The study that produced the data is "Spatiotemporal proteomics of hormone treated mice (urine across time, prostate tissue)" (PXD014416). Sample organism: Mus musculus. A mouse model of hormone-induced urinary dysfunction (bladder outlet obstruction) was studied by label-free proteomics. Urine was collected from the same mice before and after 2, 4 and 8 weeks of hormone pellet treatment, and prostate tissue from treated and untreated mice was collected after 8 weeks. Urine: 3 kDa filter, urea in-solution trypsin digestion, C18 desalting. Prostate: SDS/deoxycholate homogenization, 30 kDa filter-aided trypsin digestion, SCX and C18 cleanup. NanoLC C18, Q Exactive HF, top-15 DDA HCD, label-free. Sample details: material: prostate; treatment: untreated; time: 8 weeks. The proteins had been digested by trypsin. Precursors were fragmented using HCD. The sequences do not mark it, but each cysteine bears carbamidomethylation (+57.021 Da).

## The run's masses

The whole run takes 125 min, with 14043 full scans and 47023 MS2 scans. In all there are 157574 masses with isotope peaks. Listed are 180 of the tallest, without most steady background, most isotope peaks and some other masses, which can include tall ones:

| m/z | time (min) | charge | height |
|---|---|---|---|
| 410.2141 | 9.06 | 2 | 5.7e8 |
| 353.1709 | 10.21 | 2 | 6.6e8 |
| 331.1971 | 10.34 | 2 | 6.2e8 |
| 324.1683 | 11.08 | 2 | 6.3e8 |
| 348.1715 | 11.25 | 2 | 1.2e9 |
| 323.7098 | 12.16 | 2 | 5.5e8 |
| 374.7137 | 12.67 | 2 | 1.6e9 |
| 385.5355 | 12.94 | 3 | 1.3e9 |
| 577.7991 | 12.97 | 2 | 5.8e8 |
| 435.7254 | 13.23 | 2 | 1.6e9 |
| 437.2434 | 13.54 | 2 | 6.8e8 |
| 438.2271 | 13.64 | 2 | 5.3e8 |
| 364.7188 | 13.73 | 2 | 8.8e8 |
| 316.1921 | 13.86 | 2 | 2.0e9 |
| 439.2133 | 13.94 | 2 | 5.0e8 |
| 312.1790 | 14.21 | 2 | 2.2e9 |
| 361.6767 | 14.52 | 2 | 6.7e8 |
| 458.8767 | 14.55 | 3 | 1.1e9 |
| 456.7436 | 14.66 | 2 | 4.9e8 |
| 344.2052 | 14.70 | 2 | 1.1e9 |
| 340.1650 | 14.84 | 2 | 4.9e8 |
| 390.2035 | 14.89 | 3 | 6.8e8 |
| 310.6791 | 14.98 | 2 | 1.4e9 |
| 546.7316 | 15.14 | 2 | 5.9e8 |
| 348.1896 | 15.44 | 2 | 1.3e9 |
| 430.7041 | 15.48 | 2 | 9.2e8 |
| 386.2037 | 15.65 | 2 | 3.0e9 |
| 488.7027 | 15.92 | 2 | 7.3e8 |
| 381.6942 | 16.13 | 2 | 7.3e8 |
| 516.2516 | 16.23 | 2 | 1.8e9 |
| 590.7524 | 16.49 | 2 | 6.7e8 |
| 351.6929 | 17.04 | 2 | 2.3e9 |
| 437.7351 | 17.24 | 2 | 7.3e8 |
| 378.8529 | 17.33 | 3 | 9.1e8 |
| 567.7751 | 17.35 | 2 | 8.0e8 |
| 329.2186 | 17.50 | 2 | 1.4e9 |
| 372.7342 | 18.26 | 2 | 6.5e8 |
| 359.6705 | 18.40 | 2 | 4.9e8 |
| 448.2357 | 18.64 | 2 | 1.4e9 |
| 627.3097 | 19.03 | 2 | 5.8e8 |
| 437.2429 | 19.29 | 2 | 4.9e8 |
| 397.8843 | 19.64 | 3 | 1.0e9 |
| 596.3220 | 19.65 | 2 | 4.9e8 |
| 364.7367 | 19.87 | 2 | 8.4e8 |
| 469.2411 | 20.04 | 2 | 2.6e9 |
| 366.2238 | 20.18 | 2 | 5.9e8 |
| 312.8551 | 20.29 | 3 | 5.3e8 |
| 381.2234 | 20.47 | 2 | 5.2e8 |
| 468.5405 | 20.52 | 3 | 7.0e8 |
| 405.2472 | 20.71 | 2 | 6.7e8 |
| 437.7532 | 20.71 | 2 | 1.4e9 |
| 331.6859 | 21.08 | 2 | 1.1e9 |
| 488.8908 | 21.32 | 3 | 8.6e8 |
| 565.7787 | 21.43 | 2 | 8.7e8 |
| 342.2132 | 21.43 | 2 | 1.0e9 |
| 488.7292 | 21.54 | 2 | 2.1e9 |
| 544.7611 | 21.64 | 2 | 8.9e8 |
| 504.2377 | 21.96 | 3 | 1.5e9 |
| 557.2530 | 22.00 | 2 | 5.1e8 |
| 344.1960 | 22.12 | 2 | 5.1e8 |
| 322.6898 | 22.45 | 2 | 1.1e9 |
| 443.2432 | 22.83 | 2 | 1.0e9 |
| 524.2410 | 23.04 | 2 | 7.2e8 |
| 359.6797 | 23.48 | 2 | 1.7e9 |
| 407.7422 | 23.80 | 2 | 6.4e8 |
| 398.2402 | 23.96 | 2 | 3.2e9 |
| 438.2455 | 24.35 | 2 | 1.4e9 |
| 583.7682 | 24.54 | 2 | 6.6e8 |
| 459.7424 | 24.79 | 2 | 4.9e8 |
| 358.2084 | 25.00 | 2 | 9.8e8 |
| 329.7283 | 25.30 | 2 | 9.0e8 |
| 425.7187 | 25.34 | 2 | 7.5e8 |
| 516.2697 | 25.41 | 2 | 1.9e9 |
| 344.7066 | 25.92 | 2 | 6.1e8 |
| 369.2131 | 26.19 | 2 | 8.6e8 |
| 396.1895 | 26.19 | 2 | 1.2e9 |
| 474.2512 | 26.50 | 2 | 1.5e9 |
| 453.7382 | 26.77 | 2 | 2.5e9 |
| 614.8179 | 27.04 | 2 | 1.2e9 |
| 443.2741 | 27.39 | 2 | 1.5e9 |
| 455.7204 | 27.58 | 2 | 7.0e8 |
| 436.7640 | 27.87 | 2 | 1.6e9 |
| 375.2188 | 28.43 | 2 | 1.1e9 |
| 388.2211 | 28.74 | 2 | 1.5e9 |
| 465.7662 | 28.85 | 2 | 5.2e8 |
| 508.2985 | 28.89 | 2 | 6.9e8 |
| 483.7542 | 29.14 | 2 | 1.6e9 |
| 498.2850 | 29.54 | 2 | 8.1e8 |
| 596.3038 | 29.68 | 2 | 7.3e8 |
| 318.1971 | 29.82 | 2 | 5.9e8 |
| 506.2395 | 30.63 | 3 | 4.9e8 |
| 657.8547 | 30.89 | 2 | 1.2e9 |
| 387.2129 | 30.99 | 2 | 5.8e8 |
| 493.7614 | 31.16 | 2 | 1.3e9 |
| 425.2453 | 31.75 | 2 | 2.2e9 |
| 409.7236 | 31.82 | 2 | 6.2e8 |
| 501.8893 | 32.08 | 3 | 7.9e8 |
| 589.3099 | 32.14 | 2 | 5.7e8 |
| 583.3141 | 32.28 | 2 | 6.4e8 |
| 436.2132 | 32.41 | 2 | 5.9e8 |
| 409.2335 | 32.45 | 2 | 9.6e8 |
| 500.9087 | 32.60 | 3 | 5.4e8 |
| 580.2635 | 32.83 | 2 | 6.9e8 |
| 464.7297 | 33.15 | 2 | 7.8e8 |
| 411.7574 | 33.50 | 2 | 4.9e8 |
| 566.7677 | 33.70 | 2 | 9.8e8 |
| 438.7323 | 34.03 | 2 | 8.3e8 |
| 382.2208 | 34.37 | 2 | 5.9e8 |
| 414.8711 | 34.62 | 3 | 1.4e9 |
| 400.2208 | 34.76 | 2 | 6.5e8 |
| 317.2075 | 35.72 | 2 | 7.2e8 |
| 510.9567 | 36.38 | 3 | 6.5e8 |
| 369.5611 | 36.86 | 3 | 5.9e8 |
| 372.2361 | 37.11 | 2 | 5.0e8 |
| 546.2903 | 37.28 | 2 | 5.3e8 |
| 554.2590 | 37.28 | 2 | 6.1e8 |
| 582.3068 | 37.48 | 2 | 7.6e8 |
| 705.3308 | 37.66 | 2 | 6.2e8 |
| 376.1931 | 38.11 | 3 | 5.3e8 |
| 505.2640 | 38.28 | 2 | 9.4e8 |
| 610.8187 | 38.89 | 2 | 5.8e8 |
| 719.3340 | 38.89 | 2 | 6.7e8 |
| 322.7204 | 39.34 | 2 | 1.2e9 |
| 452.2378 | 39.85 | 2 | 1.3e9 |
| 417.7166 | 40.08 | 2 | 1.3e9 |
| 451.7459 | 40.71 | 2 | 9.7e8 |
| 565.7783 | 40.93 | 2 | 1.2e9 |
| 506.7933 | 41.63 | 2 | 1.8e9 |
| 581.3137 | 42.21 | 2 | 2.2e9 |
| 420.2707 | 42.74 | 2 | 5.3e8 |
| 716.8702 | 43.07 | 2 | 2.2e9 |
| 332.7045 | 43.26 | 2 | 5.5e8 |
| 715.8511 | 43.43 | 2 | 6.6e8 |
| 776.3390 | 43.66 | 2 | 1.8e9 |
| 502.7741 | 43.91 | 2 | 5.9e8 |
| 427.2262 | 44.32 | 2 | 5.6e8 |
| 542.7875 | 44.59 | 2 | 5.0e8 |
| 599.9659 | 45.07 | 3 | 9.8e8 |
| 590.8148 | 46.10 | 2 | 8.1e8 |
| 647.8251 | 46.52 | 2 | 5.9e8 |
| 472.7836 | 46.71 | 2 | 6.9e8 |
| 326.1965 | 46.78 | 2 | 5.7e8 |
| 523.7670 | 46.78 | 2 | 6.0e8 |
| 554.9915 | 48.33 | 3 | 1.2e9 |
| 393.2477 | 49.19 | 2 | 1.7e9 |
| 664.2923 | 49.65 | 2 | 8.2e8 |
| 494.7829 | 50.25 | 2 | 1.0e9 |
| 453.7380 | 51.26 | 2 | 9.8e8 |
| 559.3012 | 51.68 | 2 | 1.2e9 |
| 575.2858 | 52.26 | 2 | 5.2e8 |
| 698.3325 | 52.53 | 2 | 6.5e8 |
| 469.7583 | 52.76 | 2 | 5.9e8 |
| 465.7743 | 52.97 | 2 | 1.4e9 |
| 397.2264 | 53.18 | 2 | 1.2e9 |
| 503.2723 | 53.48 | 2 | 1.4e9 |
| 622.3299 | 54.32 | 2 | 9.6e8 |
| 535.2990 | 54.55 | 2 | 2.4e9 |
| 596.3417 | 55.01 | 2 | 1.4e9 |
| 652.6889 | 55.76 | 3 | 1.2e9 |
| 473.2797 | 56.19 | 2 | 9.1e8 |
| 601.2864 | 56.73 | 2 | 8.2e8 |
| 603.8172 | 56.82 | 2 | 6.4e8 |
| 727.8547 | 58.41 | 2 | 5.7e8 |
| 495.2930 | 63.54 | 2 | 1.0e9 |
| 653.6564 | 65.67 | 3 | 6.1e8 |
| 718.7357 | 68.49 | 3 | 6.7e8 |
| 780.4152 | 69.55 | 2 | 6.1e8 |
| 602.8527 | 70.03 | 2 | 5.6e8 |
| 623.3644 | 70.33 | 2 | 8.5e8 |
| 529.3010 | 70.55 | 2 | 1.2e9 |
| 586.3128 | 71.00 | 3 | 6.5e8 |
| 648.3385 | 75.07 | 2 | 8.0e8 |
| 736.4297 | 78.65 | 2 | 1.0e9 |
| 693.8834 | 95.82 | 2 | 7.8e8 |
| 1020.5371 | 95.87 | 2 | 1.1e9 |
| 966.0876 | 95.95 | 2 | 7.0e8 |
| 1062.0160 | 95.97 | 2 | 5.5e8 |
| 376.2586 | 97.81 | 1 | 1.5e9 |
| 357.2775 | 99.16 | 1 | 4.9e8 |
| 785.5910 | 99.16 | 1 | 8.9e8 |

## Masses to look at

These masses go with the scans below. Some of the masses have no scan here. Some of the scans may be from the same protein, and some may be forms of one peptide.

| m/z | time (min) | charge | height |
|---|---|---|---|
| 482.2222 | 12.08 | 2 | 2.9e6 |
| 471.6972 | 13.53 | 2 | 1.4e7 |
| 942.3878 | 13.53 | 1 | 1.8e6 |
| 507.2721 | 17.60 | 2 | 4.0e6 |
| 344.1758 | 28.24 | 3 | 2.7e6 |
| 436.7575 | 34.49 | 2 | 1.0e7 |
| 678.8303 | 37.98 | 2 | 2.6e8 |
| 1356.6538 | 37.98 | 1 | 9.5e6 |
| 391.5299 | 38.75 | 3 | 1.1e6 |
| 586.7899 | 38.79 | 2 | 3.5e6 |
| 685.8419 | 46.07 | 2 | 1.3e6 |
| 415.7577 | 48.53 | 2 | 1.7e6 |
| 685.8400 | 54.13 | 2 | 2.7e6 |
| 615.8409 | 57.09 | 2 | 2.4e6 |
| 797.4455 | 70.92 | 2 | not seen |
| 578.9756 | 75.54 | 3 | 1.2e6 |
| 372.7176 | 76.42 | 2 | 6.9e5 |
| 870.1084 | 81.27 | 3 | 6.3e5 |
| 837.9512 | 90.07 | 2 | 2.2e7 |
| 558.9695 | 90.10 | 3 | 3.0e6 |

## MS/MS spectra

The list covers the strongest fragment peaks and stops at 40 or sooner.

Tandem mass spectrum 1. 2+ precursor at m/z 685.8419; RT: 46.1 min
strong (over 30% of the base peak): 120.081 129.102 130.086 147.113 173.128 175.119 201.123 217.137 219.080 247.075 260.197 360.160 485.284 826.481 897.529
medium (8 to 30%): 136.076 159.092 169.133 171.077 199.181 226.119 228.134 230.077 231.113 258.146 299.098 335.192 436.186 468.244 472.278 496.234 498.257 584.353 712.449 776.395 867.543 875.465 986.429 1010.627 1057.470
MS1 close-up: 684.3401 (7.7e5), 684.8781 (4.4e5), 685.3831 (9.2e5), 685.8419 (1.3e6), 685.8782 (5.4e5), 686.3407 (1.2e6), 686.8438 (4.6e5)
Proposed sequence: SLIASE[+14.0157]EEYSTK [30%]; alternatively SLIASEE[+14.0157]EYSTK [30%]; alternatively SLIASEEE[+14.0157]YSTK [30%]
Protein: Isoform 2 of Tropomyosin beta chain (Tpm2, P58774-2)
Assigned peaks for the leading candidate:
- 147.113: y1
- 335.192: y3
- 498.257: y4
- 986.429: y8
- 1057.470: y9
- 201.123: b2
- 472.278: b5
- 129.102: y1-H2O
- 130.086: y1-NH3
- 173.128: a2
- 136.076: immonium Y

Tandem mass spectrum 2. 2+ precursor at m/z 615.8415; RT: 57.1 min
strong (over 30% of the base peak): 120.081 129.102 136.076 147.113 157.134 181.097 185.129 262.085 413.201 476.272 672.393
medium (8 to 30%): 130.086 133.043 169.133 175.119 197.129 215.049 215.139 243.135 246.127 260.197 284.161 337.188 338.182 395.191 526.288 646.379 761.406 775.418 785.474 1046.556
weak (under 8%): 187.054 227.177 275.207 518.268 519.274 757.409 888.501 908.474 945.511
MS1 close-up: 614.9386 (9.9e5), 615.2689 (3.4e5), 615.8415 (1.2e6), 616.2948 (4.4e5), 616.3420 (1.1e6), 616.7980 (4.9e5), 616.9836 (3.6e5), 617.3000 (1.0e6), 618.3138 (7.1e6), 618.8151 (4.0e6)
Proposed sequence: ALTCIPVSELK [99%]
Protein: Peptide-N(4)-(N-acetyl-beta-glucosaminyl)asparagine amidase (Ngly1, Q9JI78)
Assigned peaks:
- 147.113: y1
- 260.197: y2
- 476.272: y4
- 672.393: y6
- 785.474: y7
- 945.511: y8
- 1046.556: y9
- 185.129: b2
- 129.102: y1-H2O
- 130.086: y1-NH3
- 157.134: a2
- 284.161: int(PVS)
- 413.201: int(PVSE)
- 526.288: int(PVSEL)
- 133.043: immonium C(cam)

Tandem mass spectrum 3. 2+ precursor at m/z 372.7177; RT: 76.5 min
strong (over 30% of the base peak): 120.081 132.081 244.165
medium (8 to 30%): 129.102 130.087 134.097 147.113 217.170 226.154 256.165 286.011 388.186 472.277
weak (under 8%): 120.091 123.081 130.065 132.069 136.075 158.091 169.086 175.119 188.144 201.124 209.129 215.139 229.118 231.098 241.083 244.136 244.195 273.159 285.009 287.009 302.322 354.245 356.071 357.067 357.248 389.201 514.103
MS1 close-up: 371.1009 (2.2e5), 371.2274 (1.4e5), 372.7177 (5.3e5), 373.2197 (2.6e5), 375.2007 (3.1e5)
Proposed sequence: GSKDLPK [65%]
Protein: Microtubule cross-linking factor 3 (Mtcl3, Q6NZL0), if the peptide is right
Assigned peaks:
- 147.113: y1
- 244.165: y2
- 357.248: y3
- 472.277: y4
- 273.159: b3
- 388.186: b4
- 129.102: y1-H2O
- 130.087: y1-NH3
- 226.154: y2-H2O

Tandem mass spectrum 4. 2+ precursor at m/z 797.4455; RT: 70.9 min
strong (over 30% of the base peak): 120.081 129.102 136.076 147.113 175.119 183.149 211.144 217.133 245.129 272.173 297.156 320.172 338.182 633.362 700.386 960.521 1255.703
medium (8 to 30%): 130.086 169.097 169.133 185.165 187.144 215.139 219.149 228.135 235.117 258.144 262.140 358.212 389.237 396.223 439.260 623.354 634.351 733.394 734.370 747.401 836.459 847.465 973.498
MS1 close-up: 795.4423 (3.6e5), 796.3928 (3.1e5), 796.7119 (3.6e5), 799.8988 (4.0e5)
Proposed sequence: SLHPAQVLNPFLEK as its M+1 isotope [90%]
Protein: Protein sel-1 homolog 3 (Sel1l3, Q80TS8)
Assigned peaks:
- 147.113: y1
- 389.237: y3
- 633.362: y5
- 747.401: y6
- 1255.703: y11
- 338.182: b3
- 733.394: b7
- 960.521: b9
- 129.102: y1-H2O
- 130.086: y1-NH3
- 258.144: y2-H2O
- 320.172: b3-H2O
- 169.097: int(PA)
- 217.133: int(PF-CO)
- 228.135: int(QV)
- 235.117: int(HP)
- 245.129: int(PF)
- 297.156: int(PAQ)
- 358.212: int(PFL)
- 396.223: int(PAQV)
- 623.354: int(PAQVLN)
- 120.081: immonium F

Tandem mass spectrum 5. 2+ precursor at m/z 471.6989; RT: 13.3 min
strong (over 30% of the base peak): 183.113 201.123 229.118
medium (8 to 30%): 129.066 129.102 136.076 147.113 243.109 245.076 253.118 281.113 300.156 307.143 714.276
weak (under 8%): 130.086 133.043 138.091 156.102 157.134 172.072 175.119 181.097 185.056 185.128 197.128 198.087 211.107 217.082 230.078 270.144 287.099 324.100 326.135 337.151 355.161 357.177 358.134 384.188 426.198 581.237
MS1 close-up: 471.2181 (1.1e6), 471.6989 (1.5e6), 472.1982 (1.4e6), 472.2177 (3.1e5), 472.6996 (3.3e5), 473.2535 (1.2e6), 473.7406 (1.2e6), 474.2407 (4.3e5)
Proposed sequence: EVDEYCK [85%]
Protein: Sorbitol dehydrogenase (Sord, Q64442)
Assigned peaks:
- 147.113: y1
- 307.143: y2
- 714.276: y5
- 229.118: b2
- 129.102: y1-H2O
- 130.086: y1-NH3
- 581.237: y4-H2O
- 211.107: b2-H2O
- 326.135: b3-H2O
- 201.123: a2
- 217.082: int(DE-CO)
- 245.076: int(DE)
- 324.100: int(YC)
- 133.043: immonium C(cam)
- 136.076: immonium Y

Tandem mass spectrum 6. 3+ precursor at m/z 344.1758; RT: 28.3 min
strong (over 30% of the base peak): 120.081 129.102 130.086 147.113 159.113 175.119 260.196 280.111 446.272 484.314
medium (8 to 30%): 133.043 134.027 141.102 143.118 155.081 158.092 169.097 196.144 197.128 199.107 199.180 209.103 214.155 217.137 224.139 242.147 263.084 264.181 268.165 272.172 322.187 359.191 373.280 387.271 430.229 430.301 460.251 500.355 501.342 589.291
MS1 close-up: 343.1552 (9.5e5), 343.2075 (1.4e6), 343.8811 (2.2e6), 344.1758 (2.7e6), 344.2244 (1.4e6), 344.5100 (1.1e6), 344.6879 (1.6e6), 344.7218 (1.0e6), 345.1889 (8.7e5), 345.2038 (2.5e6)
Proposed sequence: CFPAIHASK [55%]
Protein: Choline transporter-like protein 2 (Slc44a2, Q8BY89), if the peptide is right
Assigned peaks:
- 147.113: y1
- 589.291: b5
- 129.102: y1-H2O
- 130.086: y1-NH3
- 133.043: a1
- 280.111: a2
- 322.187: int(AIH)
- 120.081: immonium F
Looks chimeric with: TKEAVQLLK/3 at m/z 343.88, with y2 260.196, b3 359.191, y3 373.280, b4 430.229, y4 501.342

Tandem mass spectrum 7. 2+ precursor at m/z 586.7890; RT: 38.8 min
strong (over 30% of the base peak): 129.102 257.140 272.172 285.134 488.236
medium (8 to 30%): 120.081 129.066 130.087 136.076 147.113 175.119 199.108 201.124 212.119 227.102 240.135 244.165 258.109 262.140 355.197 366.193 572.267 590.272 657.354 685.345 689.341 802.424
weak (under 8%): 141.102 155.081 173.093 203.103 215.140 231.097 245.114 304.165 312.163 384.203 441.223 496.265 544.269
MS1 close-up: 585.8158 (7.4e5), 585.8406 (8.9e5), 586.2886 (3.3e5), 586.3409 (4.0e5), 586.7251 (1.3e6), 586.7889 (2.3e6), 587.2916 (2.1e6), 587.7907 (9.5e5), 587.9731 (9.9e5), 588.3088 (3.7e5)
Proposed sequence: HFVGMLPEKD [99%]
Protein: Destrin (Dstn, Q9R0P5)
Assigned peaks:
- 262.140: y2
- 488.236: y4
- 285.134: b2
- 384.203: b3
- 441.223: b4
- 572.267: b5
- 685.345: b6
- 245.114: y2-NH3
- 366.193: b3-H2O
- 257.140: a2
- 544.269: a5
- 657.354: a6
- 304.165: int(FVG)
- 355.197: int(PEK)
- 120.081: immonium F

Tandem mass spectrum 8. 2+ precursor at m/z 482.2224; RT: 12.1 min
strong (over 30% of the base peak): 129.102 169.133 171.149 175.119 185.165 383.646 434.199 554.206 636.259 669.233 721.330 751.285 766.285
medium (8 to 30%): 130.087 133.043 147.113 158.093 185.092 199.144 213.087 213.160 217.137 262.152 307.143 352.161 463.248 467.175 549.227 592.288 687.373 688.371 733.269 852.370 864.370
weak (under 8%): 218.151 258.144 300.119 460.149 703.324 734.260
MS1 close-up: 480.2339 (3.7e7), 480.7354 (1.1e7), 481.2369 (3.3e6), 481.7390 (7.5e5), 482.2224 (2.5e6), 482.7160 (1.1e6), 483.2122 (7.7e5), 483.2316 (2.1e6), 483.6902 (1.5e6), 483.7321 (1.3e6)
Proposed sequence: VLDSDGSDR [99%]
Protein: BAR/IMD domain-containing adapter protein 2 (Baiap2, Q8BKX1)
Assigned peaks:
- 175.119: y1
- 434.199: y4
- 549.227: y5
- 636.259: y6
- 751.285: y7
- 864.370: y8
- 213.160: b2
- 158.093: y1-NH3
- 733.269: y7-H2O
- 734.260: y7-NH3
- 185.165: a2

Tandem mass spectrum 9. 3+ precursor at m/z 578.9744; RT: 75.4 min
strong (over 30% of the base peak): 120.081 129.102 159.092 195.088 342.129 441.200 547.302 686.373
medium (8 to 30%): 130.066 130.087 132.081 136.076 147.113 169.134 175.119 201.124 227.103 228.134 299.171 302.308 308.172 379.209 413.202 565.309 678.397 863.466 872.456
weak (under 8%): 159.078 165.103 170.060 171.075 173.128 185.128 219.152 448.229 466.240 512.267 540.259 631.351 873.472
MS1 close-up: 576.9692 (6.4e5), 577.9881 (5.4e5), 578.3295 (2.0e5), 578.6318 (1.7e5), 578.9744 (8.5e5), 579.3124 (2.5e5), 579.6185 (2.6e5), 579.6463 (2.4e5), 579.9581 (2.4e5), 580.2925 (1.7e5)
Proposed sequence: GHIASVLNAWPEDVVK [99%]
Protein: NADP-dependent malic enzyme (Me1, P06801)
Assigned peaks:
- 147.113: y1
- 173.128: y3^2
- 686.373: y6
- 872.456: y7
- 195.088: b2
- 308.172: b3
- 379.209: b4
- 466.240: b5
- 565.309: b6
- 678.397: b7
- 863.466: b9
- 129.102: y1-H2O
- 130.087: y1-NH3
- 448.229: b5-H2O
- 547.302: b6-H2O
- 159.078: int(AS)
- 185.128: int(IA)
- 227.103: int(PE)
- 228.134: int(LN)
- 299.171: int(LNA)
- 342.129: int(PED)
- 441.200: int(PEDV)
- 159.092: immonium W

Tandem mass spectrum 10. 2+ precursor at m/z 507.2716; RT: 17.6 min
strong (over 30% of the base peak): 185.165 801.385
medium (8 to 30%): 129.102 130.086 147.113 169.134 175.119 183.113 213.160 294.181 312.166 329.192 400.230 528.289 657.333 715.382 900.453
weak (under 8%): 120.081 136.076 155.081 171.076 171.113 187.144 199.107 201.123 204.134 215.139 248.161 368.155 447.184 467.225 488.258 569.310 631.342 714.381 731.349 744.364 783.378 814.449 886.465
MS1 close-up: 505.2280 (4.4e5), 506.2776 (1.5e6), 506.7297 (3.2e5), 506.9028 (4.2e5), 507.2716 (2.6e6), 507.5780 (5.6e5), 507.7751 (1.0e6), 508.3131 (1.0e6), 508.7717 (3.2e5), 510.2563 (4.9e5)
Proposed sequence: LVGSEQAPGR [99%]
Protein: Rab-like protein 6 (Rabl6, Q5U3K5)
Assigned peaks:
- 175.119: y1
- 329.192: y3
- 400.230: y4
- 528.289: y5
- 657.333: y6
- 744.364: y7
- 801.385: y8
- 900.453: y9
- 213.160: b2
- 312.166: y3-NH3
- 783.378: y8-H2O
- 185.165: a2
- 155.081: int(PG)

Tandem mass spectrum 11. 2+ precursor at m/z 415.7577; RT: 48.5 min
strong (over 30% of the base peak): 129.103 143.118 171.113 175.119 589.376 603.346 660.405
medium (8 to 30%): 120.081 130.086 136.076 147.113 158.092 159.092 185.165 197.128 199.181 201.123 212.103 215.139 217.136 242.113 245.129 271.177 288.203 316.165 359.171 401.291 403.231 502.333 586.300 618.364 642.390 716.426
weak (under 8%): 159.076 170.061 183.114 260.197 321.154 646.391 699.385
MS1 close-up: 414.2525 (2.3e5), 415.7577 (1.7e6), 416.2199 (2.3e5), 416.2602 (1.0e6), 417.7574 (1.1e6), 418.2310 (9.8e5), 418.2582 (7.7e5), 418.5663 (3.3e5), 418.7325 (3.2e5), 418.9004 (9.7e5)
Proposed sequence: GLASTLLR [99%]
Protein: Mitochondrial basic amino acids transporter (Slc25a29, Q8BL03)
Assigned peaks:
- 175.119: y1
- 288.203: y2
- 401.291: y3
- 502.333: y4
- 660.405: y6
- 171.113: b2
- 158.092: y1-NH3
- 271.177: y2-NH3
- 642.390: y6-H2O
- 143.118: a2
- 159.076: int(AS)
- 197.128: int(TL-H2O)
- 215.139: int(TL)

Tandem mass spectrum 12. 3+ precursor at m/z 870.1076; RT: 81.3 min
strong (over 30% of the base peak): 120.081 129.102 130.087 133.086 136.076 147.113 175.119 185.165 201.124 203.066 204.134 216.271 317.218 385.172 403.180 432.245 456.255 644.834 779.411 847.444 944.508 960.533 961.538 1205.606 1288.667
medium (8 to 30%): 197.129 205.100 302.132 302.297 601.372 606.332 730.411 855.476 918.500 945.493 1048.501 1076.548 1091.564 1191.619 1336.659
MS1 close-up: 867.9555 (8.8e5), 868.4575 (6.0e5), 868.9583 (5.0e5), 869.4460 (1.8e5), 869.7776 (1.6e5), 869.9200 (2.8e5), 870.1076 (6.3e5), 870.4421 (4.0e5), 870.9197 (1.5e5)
Proposed sequence: VPEPFTLYEAATPPSLDHSVPPSR as its M+1 isotope [90%]
Protein: Protein phosphatase 1 regulatory subunit 12C (Ppp1r12c, Q3UMT1)
Assigned peaks:
- 175.119: y1
- 456.255: y4
- 779.411: y7
- 1191.619: y11
- 1288.667: y12
- 644.834: y12^2
- 197.129: b2
- 1076.548: b9
- 120.081: immonium F
- 136.076: immonium Y

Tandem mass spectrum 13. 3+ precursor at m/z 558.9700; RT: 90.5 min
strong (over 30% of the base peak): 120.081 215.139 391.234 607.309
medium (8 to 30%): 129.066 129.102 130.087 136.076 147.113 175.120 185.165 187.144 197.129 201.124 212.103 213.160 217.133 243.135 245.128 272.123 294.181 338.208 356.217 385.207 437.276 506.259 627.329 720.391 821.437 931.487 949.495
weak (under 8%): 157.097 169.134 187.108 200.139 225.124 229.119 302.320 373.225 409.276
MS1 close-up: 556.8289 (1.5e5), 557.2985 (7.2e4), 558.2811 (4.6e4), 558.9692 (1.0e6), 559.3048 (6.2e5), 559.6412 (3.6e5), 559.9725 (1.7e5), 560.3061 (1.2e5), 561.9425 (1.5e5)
Proposed sequence: EILVGDVGATITDPFK [99%]
Protein: Destrin (Dstn, Q9R0P5)
Assigned peaks:
- 147.113: y1
- 294.181: y2
- 391.234: y3
- 506.259: y4
- 607.309: y5
- 720.391: y6
- 821.437: y7
- 949.495: y9
- 243.135: b2
- 356.217: b3
- 627.329: b6
- 129.102: y1-H2O
- 130.087: y1-NH3
- 373.225: y3-H2O
- 931.487: y9-H2O
- 225.124: b2-H2O
- 338.208: b3-H2O
- 437.276: b4-H2O
- 215.139: a2
- 129.066: int(GA)
- 157.097: int(VG)
- 185.165: int(LV-CO)
- 213.160: int(LV)
- 217.133: int(PF-CO)
- 245.128: int(PF)
- 272.123: int(VGD)
- 385.207: int(LVGD)
- 120.081: immonium F

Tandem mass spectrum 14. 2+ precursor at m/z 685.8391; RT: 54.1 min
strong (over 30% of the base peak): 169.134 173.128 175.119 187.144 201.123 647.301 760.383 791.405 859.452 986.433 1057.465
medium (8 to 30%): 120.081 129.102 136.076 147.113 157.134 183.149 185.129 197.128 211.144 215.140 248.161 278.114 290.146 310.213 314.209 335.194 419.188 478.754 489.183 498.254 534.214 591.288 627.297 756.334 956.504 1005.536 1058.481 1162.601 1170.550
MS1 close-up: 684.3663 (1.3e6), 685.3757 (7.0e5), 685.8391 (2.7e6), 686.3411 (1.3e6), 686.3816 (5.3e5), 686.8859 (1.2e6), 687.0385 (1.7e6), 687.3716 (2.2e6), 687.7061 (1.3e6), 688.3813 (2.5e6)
Proposed sequence: SLIASE[+14.0157]EEYSTK [85%]
Protein: Isoform 2 of Tropomyosin beta chain (Tpm2, P58774-2)
Assigned peaks:
- 147.113: y1
- 248.161: y2
- 335.194: y3
- 498.254: y4
- 627.297: y5
- 756.334: y6
- 986.433: y8
- 1057.465: y9
- 1170.550: y10
- 201.123: b2
- 314.209: b3
- 129.102: y1-H2O
- 173.128: a2
- 489.183: int(SE[+14.0157]EE)
- 136.076: immonium Y

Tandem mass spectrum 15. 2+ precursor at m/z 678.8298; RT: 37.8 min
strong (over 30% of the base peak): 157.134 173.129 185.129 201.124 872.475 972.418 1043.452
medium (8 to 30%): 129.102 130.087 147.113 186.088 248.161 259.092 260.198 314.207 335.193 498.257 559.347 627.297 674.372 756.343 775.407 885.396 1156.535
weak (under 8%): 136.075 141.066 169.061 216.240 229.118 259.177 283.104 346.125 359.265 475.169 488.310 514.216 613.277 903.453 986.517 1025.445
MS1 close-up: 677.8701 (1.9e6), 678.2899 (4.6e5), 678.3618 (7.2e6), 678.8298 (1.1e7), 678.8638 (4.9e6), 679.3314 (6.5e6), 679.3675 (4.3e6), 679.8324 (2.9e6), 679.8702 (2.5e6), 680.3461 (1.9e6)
Against scan 14, the neutral mass is about 14.02 Da lighter. The peaks in common include that scan's b2, b3, y1, y2, y3, y4, y5 and y6. Moved by the same mass: scan 14's y8 to 972.418, y9 to 1043.452, y10 to 1156.535.
Proposed sequence: SLIASEEEYSTK [99%]
Protein: Isoform 2 of Tropomyosin beta chain (Tpm2, P58774-2)
Assigned peaks:
- 147.113: y1
- 248.161: y2
- 335.193: y3
- 498.257: y4
- 627.297: y5
- 756.343: y6
- 972.418: y8
- 1043.452: y9
- 1156.535: y10
- 201.124: b2
- 314.207: b3
- 129.102: y1-H2O
- 130.087: y1-NH3
- 1025.445: y9-H2O
- 173.129: a2
- 157.134: int(IA-CO)
- 185.129: int(IA)
- 259.092: int(EE)
- 346.125: int(SEE)
- 475.169: int(SEEE)
- 136.075: immonium Y

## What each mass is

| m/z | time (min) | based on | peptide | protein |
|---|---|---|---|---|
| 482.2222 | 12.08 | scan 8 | VLDSDGSDR | Baiap2 |
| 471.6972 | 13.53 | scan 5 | EVDEYCK | Sord |
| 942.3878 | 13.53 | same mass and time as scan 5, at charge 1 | EVDEYCK | Sord |
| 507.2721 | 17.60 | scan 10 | LVGSEQAPGR | Rabl6 |
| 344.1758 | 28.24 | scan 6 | CFPAIHASK (uncertain) | Slc44a2, if the peptide is right |
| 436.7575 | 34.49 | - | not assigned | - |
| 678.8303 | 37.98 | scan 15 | SLIASEEEYSTK | Tpm2 |
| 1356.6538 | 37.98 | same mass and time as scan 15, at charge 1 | SLIASEEEYSTK | Tpm2 |
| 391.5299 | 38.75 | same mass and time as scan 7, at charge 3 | HFVGMLPEKD | Dstn |
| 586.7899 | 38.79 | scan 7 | HFVGMLPEKD | Dstn |
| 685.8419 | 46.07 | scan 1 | SLIASE[+14.0157]EEYSTK (site uncertain) | Tpm2 |
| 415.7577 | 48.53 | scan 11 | GLASTLLR | Slc25a29 |
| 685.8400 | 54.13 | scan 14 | SLIASE[+14.0157]EEYSTK | Tpm2 |
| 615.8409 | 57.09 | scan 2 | ALTCIPVSELK | Ngly1 |
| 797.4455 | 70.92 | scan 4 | SLHPAQVLNPFLEK as its M+1 isotope | Sel1l3 |
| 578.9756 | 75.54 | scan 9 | GHIASVLNAWPEDVVK | Me1 |
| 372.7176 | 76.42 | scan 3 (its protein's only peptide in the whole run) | GSKDLPK (uncertain) | Mtcl3, if the peptide is right (rests on one peptide) |
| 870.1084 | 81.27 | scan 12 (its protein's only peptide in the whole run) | VPEPFTLYEAATPPSLDHSVPPSR as its M+1 isotope | Ppp1r12c (rests on one peptide) |
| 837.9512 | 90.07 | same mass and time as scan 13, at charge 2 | EILVGDVGATITDPFK | Dstn |
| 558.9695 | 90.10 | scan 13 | EILVGDVGATITDPFK | Dstn |

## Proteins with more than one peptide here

- Scans 7 and 13: 2 peptides of Destrin (Dstn, Q9R0P5). These scans cover residues 54-79 of its 165 residues.